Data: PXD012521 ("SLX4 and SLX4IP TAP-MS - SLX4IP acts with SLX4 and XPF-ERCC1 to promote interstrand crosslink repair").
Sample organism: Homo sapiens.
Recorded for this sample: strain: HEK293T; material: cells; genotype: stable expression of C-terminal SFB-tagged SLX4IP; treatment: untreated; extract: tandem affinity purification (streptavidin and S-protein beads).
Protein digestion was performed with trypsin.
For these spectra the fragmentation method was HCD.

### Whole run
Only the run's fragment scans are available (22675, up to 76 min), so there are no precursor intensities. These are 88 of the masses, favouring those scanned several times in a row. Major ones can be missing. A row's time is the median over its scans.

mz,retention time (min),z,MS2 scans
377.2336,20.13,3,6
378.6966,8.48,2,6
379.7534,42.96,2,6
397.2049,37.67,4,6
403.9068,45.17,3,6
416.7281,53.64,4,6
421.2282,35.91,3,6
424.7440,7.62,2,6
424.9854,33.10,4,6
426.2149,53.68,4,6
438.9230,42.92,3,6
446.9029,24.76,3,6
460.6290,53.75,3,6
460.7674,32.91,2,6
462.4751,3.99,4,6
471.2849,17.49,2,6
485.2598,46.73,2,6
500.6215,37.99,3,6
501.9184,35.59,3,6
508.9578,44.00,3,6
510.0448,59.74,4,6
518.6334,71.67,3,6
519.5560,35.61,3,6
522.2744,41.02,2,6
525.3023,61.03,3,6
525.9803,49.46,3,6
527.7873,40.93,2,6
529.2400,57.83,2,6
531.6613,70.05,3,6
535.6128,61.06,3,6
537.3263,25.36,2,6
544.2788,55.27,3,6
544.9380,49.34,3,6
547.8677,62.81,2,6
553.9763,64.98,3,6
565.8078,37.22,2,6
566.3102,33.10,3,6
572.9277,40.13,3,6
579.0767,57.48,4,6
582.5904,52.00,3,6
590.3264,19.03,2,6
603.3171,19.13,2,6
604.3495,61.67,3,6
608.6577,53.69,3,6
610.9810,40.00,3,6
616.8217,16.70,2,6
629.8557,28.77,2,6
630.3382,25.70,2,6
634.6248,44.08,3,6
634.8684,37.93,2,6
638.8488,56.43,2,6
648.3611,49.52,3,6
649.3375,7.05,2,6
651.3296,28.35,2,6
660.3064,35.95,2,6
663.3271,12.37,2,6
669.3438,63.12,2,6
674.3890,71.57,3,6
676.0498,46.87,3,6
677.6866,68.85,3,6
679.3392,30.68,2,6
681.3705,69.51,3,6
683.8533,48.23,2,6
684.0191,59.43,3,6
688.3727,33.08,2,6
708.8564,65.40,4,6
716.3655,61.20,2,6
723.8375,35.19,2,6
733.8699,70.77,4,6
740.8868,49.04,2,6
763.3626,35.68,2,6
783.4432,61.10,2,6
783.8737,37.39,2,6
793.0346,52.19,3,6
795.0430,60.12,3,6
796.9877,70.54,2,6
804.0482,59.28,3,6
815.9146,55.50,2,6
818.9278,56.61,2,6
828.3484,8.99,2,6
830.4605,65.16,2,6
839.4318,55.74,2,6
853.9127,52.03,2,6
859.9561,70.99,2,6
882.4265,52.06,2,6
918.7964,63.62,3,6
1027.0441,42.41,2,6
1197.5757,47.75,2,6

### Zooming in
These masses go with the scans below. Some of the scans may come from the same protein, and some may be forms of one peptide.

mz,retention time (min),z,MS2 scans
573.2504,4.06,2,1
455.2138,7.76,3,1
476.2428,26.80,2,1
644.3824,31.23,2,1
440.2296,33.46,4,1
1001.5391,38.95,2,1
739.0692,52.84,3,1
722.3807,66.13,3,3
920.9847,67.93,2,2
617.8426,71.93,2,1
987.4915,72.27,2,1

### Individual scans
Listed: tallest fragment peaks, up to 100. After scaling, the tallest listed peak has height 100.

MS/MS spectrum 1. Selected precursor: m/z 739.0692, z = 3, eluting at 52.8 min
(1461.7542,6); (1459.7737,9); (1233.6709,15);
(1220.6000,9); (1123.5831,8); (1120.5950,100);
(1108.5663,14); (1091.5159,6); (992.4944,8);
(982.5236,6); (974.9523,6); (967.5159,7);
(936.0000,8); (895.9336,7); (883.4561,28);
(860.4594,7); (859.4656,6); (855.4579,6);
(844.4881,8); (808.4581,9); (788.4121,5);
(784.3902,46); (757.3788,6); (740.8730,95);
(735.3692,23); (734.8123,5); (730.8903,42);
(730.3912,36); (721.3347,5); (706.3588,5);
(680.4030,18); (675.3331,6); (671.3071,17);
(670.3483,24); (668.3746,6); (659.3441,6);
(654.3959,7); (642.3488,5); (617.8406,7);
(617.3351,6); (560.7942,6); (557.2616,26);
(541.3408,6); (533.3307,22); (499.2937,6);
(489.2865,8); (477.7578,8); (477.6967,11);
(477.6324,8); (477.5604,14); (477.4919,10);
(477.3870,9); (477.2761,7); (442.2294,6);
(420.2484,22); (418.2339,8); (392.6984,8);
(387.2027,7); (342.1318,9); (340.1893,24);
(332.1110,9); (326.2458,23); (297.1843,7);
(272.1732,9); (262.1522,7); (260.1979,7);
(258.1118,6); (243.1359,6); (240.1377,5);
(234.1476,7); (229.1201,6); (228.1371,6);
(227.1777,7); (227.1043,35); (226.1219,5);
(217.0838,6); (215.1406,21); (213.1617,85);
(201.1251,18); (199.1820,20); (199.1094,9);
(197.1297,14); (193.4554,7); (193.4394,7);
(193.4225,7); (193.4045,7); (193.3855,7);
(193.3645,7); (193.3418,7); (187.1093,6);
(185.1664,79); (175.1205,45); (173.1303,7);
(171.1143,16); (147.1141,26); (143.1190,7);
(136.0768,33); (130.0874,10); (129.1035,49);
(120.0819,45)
Peptide call: VLIVSEDPELPYM(+31.99)RPPLSK - very likely
Source protein: Apoptosis-inducing factor 1, mitochondrial (AIFM1, O95831)
Labelled peaks: y1-H2O (129.1035) | y1-NH3 (130.0874) | Imm-Y (136.0768) | y1 (147.1141) | a2 (185.1664) | b2 (213.1617) | y2 (234.1476) | b3 (326.2458) | internal SED (332.1110) | internal PEL (340.1893) | internal EDP (342.1318) | y5 (541.3408) | y9++ (560.7942) | y10++ (617.3351) | y10++ iso1 (617.8406) | y6-NH3 (680.4030) | y12++ (730.3912) | y12++ iso1 (730.8903) | y7 (860.4594) | y15++ (895.9336) | b9 (982.5236) | y9 (1120.5950) | y10 (1233.6709) | y12 (1459.7737)

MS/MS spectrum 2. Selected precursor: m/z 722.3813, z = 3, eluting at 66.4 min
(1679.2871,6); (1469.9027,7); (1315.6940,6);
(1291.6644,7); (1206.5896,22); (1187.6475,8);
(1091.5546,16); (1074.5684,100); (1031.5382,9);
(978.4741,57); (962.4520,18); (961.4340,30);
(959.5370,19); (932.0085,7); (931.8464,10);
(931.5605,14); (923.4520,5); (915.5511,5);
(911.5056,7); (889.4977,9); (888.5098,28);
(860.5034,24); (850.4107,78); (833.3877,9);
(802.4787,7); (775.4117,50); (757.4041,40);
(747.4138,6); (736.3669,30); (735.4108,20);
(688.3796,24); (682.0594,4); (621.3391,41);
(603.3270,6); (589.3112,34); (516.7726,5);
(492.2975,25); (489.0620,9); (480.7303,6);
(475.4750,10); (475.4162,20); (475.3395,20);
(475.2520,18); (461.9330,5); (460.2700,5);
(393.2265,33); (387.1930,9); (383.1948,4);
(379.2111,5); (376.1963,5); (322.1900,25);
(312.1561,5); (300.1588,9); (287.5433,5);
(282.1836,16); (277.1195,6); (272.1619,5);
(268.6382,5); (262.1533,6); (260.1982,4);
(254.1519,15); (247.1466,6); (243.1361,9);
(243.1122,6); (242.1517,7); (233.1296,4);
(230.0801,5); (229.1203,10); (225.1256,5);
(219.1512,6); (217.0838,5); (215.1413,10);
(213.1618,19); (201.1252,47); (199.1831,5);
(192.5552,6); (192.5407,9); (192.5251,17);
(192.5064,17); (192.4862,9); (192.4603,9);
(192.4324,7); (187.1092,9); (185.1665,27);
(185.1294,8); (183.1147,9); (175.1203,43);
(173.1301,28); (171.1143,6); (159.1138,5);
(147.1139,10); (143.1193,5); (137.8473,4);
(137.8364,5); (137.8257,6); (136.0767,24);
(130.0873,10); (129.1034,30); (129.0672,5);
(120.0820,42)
Peptide call: GRVFEVSLADLQNDEVAFR - near certain
Source protein: Small ribosomal subunit protein eS1 (RPS3A, P61247)
Labelled peaks: Imm-F (120.0820) | internal VA-CO (143.1193) | internal VS-CO (159.1138) | internal VA (171.1143) | internal SL-CO (173.1301) | y1 (175.1203) | internal SL-H2O (183.1147) | internal LA (185.1294) | internal VS (187.1092) | internal SL (201.1252) | internal VF-CO (219.1512) | internal EV (229.1203) | internal ND (230.0801) | internal LQ (242.1517) | internal QN (243.1122) | internal VF (247.1466) | internal SLA-H2O (254.1519) | internal SLA (272.1619) | internal FE (277.1195) | internal LAD (300.1588) | y2 (322.1900) | y3-NH3 (376.1963) | b7-H2O++ (379.2111) | internal SLAD (387.1930) | y3 (393.2265) | b4 (460.2700) | y8-H2O++ (480.7303) | y4 (492.2975) | b5 (589.3112) | y5-H2O (603.3270) | y5 (621.3391) | b6 (688.3796) | y6 (736.3669) | b7-H2O (757.4041) | b7 (775.4117) | y7-NH3 (833.3877) | y7 (850.4107) | a8 (860.5034) | b8 (888.5098) | b9 (959.5370) | y8-NH3 (961.4340) | y8 (978.4741) | b10 (1074.5684) | y9 (1091.5546) | b11 (1187.6475) | y10 (1206.5896) | b12 (1315.6940)

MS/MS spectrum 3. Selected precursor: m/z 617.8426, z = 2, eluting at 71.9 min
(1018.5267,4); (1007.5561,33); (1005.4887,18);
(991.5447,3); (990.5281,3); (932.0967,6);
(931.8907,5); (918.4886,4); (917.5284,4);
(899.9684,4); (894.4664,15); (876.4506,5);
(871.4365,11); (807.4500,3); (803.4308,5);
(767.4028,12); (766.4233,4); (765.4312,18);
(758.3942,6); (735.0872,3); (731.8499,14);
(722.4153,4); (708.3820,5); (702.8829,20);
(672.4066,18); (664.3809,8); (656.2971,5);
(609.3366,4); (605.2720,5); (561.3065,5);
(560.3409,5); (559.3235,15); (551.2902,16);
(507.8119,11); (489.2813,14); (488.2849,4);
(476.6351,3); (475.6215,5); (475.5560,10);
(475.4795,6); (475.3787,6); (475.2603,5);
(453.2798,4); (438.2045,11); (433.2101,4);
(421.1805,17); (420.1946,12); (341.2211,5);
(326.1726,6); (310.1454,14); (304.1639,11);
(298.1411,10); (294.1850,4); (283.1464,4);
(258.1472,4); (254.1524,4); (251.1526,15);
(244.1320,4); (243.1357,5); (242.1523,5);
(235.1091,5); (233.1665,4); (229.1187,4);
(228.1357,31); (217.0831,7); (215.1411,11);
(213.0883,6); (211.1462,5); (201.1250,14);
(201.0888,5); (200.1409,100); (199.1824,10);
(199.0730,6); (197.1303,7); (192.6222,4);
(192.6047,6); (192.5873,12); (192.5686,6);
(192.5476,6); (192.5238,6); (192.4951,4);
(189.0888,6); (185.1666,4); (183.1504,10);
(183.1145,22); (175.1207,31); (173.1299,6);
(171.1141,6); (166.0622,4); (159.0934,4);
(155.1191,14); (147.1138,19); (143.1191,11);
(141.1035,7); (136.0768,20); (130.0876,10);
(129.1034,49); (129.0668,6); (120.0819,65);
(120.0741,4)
Peptide call: NILETLLQM(+31.99)K - very likely
Source protein: Small ribosomal subunit protein mS35 (MRPS35, P82673)
Labelled peaks: y1-H2O (129.1034) | y1-NH3 (130.0876) | y1 (147.1138) | a2 (200.1409) | b2 (228.1357) | y2 (310.1454) | b3 (341.2211) | y3-H2O (420.1946) | y3-NH3 (421.1805) | y3 (438.2045) | y4 (551.2902) | p-NH3++ (609.3366) | y5 (664.3809) | y7-H2O (876.4506) | y7 (894.4664) | y8-NH3 (990.5281) | y8 (1007.5561)

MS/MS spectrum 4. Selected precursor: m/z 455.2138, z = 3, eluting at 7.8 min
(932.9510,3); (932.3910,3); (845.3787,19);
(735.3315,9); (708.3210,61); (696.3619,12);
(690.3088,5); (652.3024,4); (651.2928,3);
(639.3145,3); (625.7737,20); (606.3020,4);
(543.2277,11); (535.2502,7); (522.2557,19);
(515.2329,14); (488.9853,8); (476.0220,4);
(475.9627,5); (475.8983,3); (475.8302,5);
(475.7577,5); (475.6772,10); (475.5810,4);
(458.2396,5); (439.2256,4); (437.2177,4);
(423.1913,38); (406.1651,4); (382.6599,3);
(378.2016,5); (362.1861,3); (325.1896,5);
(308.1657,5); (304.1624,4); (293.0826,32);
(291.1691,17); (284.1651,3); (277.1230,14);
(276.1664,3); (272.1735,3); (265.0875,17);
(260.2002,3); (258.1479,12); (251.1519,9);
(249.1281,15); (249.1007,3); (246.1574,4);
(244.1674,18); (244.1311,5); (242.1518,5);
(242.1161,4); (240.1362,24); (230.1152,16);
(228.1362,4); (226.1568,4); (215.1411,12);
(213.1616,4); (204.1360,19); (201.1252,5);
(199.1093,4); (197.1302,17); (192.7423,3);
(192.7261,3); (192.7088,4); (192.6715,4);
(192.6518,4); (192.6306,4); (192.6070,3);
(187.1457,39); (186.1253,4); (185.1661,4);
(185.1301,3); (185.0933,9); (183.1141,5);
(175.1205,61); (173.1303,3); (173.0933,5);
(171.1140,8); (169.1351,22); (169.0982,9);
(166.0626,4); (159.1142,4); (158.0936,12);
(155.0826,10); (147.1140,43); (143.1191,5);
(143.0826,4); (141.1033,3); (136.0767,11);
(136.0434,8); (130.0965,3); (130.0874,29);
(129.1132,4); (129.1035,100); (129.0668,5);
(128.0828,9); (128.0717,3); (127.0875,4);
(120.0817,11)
Peptide call: LM(+31.99)ELHGEGSSSGK - very likely
Source protein: Small ribosomal subunit protein eS1 (RPS3A, P61247)
Labelled peaks: y1-H2O (129.1035) | y1-NH3 (130.0874) | y1 (147.1140) | y2-H2O (186.1253) | y2 (204.1360) | a2 (249.1281) | b2 (277.1230) | y3 (291.1691) | y4 (378.2016) | b3 (406.1651) | y9++ (423.1913) | internal ELHG (437.2177) | y6 (522.2557) | y11-H2O++ (535.2502) | internal M(+31.99)ELH (543.2277) | y12++ (625.7737) | y7 (651.2928) | y8-H2O (690.3088) | y8 (708.3210) | y9 (845.3787)

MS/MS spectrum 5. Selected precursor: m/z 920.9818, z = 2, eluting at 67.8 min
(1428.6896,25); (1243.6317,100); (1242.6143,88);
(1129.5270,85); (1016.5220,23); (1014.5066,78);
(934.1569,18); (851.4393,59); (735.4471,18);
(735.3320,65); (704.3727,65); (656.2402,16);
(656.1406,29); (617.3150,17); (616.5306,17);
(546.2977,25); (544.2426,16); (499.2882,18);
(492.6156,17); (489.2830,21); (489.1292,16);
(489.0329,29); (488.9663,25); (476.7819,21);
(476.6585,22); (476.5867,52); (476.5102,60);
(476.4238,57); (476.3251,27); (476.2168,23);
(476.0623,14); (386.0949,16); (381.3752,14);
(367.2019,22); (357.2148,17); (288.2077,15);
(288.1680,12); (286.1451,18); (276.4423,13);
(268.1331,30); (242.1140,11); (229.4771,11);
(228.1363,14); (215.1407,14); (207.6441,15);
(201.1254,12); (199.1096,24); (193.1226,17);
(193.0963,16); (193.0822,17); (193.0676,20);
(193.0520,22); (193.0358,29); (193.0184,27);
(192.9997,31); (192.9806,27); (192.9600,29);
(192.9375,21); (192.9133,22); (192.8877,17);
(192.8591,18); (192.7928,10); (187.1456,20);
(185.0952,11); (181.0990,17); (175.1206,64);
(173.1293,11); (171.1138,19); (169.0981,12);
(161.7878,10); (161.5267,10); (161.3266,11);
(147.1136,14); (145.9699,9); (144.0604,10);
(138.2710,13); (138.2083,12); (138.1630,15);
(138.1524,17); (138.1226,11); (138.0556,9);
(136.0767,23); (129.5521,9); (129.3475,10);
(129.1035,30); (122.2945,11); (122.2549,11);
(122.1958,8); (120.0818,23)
Peptide call: LTPTSVLDYFGTGSVQR - near certain
Source protein: Replication factor C subunit 1 (RFC1, P35251)
Labelled peaks: Imm-F (120.0818) | Imm-Y (136.0767) | y1 (175.1206) | a2 (187.1456) | b2 (215.1407) | y4 (489.2830) | y5 (546.2977) | y7 (704.3727) | y8 (851.4393) | y9 (1014.5066) | y10 (1129.5270) | y11 (1242.6143) | y13 (1428.6896)

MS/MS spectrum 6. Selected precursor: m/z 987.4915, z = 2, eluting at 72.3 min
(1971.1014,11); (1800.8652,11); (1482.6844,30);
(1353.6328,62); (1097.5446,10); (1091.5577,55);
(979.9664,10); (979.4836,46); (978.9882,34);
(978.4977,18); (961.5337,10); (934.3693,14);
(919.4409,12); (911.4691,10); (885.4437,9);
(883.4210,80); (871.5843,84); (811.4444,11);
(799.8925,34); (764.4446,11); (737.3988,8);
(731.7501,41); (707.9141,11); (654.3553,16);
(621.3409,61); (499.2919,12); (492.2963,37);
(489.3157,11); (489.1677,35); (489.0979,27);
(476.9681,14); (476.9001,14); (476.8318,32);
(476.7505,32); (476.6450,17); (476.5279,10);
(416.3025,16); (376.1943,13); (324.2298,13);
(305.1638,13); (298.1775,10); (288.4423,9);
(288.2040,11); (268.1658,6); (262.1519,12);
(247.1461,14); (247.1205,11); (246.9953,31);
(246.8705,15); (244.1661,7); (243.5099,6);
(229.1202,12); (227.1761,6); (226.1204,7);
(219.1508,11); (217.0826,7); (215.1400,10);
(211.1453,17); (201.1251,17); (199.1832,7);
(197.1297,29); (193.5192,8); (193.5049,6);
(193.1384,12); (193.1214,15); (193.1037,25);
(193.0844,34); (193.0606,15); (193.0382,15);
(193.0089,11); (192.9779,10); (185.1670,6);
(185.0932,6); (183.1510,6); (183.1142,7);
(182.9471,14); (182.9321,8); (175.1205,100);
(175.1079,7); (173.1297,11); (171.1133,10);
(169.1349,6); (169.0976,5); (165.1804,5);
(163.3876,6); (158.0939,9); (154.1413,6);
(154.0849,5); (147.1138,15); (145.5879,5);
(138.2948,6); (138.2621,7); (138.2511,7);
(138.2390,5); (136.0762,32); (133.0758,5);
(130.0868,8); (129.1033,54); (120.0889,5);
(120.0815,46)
Peptide call: no peptide assigned

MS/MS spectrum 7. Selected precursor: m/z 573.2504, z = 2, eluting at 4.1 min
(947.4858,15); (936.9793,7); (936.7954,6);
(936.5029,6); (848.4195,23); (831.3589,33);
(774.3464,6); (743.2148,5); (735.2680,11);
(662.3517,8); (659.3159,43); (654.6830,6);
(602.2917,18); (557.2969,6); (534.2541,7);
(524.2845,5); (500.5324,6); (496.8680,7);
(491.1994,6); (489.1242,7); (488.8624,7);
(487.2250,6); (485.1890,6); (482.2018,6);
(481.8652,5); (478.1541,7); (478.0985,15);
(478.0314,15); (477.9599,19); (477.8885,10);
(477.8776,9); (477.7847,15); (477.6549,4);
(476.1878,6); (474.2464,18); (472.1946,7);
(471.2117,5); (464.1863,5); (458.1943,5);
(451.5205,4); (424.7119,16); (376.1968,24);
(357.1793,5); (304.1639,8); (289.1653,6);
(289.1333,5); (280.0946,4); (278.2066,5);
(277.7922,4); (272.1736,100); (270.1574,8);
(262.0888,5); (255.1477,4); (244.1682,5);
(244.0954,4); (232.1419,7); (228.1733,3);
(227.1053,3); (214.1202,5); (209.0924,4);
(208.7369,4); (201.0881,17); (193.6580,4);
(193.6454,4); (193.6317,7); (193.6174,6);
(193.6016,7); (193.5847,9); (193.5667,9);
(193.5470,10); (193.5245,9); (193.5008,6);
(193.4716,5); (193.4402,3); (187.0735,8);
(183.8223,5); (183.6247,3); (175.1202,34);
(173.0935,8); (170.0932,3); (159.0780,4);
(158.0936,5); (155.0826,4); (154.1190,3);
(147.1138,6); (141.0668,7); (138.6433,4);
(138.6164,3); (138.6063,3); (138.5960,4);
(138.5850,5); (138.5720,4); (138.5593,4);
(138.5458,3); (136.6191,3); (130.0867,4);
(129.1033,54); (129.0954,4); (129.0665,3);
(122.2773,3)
Peptide call: ADQGDGPEGSGR - near certain
Source protein: BRCA1-A complex subunit RAP80 (UIMC1, Q96RL1)
Labelled peaks: y1-NH3 (158.0936) | a2 (159.0780) | y1 (175.1202) | b2 (187.0735) | y2 (232.1419) | y4 (376.1968) | y10-H2O++ (471.2117) | y5-H2O (487.2250) | y6 (602.2917) | y7 (659.3159) | y8 (774.3464) | y9 (831.3589)

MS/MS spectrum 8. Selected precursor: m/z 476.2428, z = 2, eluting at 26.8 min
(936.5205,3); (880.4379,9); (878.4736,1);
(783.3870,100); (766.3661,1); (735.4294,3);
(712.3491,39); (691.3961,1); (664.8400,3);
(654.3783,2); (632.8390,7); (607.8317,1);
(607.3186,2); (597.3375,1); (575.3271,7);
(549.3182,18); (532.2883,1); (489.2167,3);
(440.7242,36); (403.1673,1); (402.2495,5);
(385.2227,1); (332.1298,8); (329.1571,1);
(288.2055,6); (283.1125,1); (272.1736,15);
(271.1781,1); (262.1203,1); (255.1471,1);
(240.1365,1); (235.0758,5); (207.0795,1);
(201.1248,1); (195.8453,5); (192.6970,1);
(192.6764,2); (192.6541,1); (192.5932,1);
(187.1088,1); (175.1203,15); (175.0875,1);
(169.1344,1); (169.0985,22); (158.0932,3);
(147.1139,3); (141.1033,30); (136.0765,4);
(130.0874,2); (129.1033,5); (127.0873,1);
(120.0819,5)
Peptide call: APAM(+31.99)FNIR - very likely
Source protein: Small ribosomal subunit protein eS1 (RPS3A, P61247)
Labelled peaks: Imm-F (120.0819) | a2 (141.1033) | y1-NH3 (158.0932) | b2 (169.0985) | y1 (175.1203) | internal AM(+31.99)-CO (207.0795) | internal AM(+31.99) (235.0758) | b3 (240.1365) | internal FN (262.1203) | y2-NH3 (271.1781) | y2 (288.2055) | internal PAM(+31.99) (332.1298) | y3-NH3 (385.2227) | y3 (402.2495) | b4 (403.1673) | y7++ (440.7242) | y4-NH3 (532.2883) | y4 (549.3182) | y5 (712.3491) | y6-NH3 (766.3661) | y6 (783.3870) | y7 (880.4379)

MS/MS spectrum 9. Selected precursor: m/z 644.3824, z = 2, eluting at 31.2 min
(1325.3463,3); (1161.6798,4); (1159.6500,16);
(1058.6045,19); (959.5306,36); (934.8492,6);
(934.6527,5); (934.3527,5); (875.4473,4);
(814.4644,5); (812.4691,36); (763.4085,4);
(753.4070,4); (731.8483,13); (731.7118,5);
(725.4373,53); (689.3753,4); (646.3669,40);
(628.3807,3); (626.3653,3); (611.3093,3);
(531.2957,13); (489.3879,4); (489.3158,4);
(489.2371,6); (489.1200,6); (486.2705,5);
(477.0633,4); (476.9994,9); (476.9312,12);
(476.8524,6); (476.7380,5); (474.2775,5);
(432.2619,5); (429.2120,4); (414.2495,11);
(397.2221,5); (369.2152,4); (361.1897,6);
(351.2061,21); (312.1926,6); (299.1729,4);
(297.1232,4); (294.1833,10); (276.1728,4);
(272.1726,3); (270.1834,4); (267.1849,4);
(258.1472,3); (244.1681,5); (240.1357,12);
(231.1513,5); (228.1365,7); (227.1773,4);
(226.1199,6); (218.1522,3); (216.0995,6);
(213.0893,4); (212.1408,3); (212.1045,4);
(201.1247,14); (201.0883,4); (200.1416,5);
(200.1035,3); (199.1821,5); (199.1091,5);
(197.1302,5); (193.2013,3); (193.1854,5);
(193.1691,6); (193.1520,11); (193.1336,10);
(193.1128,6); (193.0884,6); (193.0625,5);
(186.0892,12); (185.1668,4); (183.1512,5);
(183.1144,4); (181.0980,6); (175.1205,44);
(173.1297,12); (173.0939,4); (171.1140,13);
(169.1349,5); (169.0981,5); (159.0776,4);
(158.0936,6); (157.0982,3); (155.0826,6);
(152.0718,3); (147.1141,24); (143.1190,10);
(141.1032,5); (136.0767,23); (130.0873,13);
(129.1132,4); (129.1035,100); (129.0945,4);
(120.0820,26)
Peptide call: KTVFSPTLPAAR - near certain
Source protein: Zinc finger CCCH-type antiviral protein 1 (ZC3HAV1, Q7Z2W4)
Labelled peaks: Imm-F (120.0820) | Imm-R (129.1132) | y1-NH3 (158.0936) | y1 (175.1205) | b2-H2O (212.1408) | internal PAA (240.1357) | b3-NH3 (312.1926) | y4-NH3 (397.2221) | y4 (414.2495) | y6 (628.3807) | y7 (725.4373) | y8 (812.4691) | y9 (959.5306) | y10 (1058.6045) | y11 (1159.6500)

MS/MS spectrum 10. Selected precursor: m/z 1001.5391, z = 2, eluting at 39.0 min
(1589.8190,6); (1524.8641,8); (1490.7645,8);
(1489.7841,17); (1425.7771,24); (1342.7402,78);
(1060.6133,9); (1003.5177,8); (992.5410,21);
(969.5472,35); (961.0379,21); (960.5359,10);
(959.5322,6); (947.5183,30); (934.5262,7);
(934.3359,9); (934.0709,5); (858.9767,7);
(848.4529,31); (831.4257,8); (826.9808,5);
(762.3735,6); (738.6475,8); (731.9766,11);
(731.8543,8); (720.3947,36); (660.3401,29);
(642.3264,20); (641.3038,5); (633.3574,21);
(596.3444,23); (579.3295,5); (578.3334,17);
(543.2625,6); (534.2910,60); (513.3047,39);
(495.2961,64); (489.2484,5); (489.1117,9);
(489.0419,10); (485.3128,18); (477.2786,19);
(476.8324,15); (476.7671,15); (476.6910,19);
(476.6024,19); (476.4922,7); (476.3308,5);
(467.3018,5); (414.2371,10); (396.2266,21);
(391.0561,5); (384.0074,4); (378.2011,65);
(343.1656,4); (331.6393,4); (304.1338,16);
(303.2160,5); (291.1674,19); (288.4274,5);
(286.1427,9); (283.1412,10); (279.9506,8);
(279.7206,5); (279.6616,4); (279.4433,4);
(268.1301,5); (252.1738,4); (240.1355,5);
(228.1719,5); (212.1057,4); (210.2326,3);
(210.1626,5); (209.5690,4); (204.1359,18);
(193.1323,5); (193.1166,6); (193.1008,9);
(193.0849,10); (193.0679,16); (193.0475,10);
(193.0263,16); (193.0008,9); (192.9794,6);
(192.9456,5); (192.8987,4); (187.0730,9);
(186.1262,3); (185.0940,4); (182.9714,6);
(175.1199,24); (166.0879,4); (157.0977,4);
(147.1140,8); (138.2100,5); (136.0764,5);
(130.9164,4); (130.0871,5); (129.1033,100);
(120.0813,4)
Peptide call: EGVKVM(+15.99)PNAIVQSVGVSSGK - near certain
Source protein: Apoptosis-inducing factor 1, mitochondrial (AIFM1, O95831)
Labelled peaks: y1-H2O (129.1033) | y1-NH3 (130.0871) | y1 (147.1140) | internal GV (157.0977) | y2-H2O (186.1262) | b2 (187.0730) | y2 (204.1359) | internal PN (212.1057) | internal VK (228.1719) | b3-H2O (268.1301) | internal PNA (283.1412) | b3 (286.1427) | y3 (291.1674) | y4 (378.2011) | b4-H2O (396.2266) | b4 (414.2371) | a5 (485.3128) | b5-H2O (495.2961) | b5 (513.3047) | y6 (534.2910) | b6-CH4SO (596.3444) | y7 (633.3574) | b6-H2O (642.3264) | b6 (660.3401) | y8 (720.3947) | y17-CH4SO++ (826.9808) | y9-NH3 (831.4257) | y9 (848.4529) | y17++ (858.9767) | y10 (947.5183) | p-CH4SO++ (969.5472) | p-H2O++ (992.5410) | y11 (1060.6133) | y14 (1342.7402) | y15-CH4SO (1425.7771) | y15 (1489.7841)

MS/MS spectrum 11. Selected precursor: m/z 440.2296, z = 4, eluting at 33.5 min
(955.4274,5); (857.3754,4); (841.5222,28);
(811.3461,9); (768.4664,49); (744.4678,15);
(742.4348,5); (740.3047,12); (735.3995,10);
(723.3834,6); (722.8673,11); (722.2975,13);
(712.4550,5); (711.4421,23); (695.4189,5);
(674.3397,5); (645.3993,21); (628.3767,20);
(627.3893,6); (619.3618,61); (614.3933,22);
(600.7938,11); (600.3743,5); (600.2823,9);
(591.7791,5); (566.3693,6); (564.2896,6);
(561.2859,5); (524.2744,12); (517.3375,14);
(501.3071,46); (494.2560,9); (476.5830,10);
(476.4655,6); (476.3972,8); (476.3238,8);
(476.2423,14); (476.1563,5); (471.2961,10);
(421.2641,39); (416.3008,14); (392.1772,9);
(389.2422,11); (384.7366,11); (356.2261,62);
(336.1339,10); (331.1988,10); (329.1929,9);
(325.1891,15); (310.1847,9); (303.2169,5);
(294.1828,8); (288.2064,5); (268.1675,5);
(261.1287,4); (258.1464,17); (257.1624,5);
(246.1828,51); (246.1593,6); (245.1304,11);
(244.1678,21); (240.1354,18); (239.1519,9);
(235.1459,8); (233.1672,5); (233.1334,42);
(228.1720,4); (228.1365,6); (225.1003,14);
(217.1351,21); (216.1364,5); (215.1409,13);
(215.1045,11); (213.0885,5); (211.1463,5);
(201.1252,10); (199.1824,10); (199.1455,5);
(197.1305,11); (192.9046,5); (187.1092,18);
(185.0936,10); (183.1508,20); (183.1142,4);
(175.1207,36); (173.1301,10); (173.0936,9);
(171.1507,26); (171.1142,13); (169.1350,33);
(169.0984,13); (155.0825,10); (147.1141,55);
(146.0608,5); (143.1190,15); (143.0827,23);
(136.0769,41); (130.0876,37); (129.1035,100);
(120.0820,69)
Peptide call: VVDPFSKKDW(+31.99)YDVK - likely
Source protein: Small ribosomal subunit protein eS1 (RPS3A, P61247), if the peptide is right
Labelled peaks: Imm-F (120.0820) | y1-H2O (129.1035) | y1-NH3 (130.0876) | Imm-Y (136.0769) | y1 (147.1141) | a2 (171.1507) | b2 (199.1455) | y2-H2O (228.1720) | y2 (246.1828) | y4 (524.2744) | y10++ (674.3397) | y11++ (722.8673) | y6 (857.3754)

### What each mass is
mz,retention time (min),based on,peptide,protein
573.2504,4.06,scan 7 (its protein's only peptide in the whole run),ADQGDGPEGSGR,UIMC1 (rests on one peptide)
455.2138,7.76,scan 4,LM(+31.99)ELHGEGSSSGK,RPS3A
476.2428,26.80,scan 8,APAM(+31.99)FNIR,RPS3A
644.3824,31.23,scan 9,KTVFSPTLPAAR,ZC3HAV1
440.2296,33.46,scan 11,VVDPFSKKDW(+31.99)YDVK (uncertain),"RPS3A, if the peptide is right"
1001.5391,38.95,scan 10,EGVKVM(+15.99)PNAIVQSVGVSSGK,AIFM1
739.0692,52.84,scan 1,VLIVSEDPELPYM(+31.99)RPPLSK,AIFM1
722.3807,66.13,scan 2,GRVFEVSLADLQNDEVAFR,RPS3A
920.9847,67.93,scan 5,LTPTSVLDYFGTGSVQR,RFC1
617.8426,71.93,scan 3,NILETLLQM(+31.99)K,MRPS35
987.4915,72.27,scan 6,unassigned,-

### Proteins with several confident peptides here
- Scans 1 and 10: 2 peptides of Apoptosis-inducing factor 1, mitochondrial (AIFM1, O95831). These scans cover residues 159-177 and 359-378 of its 613 residues.
- Scans 2, 4 and 8: 3 peptides of Small ribosomal subunit protein eS1 (RPS3A, P61247). These scans cover residues 35-42, 64-82 and 228-240 of its 264 residues. Scan 11 may belong here too.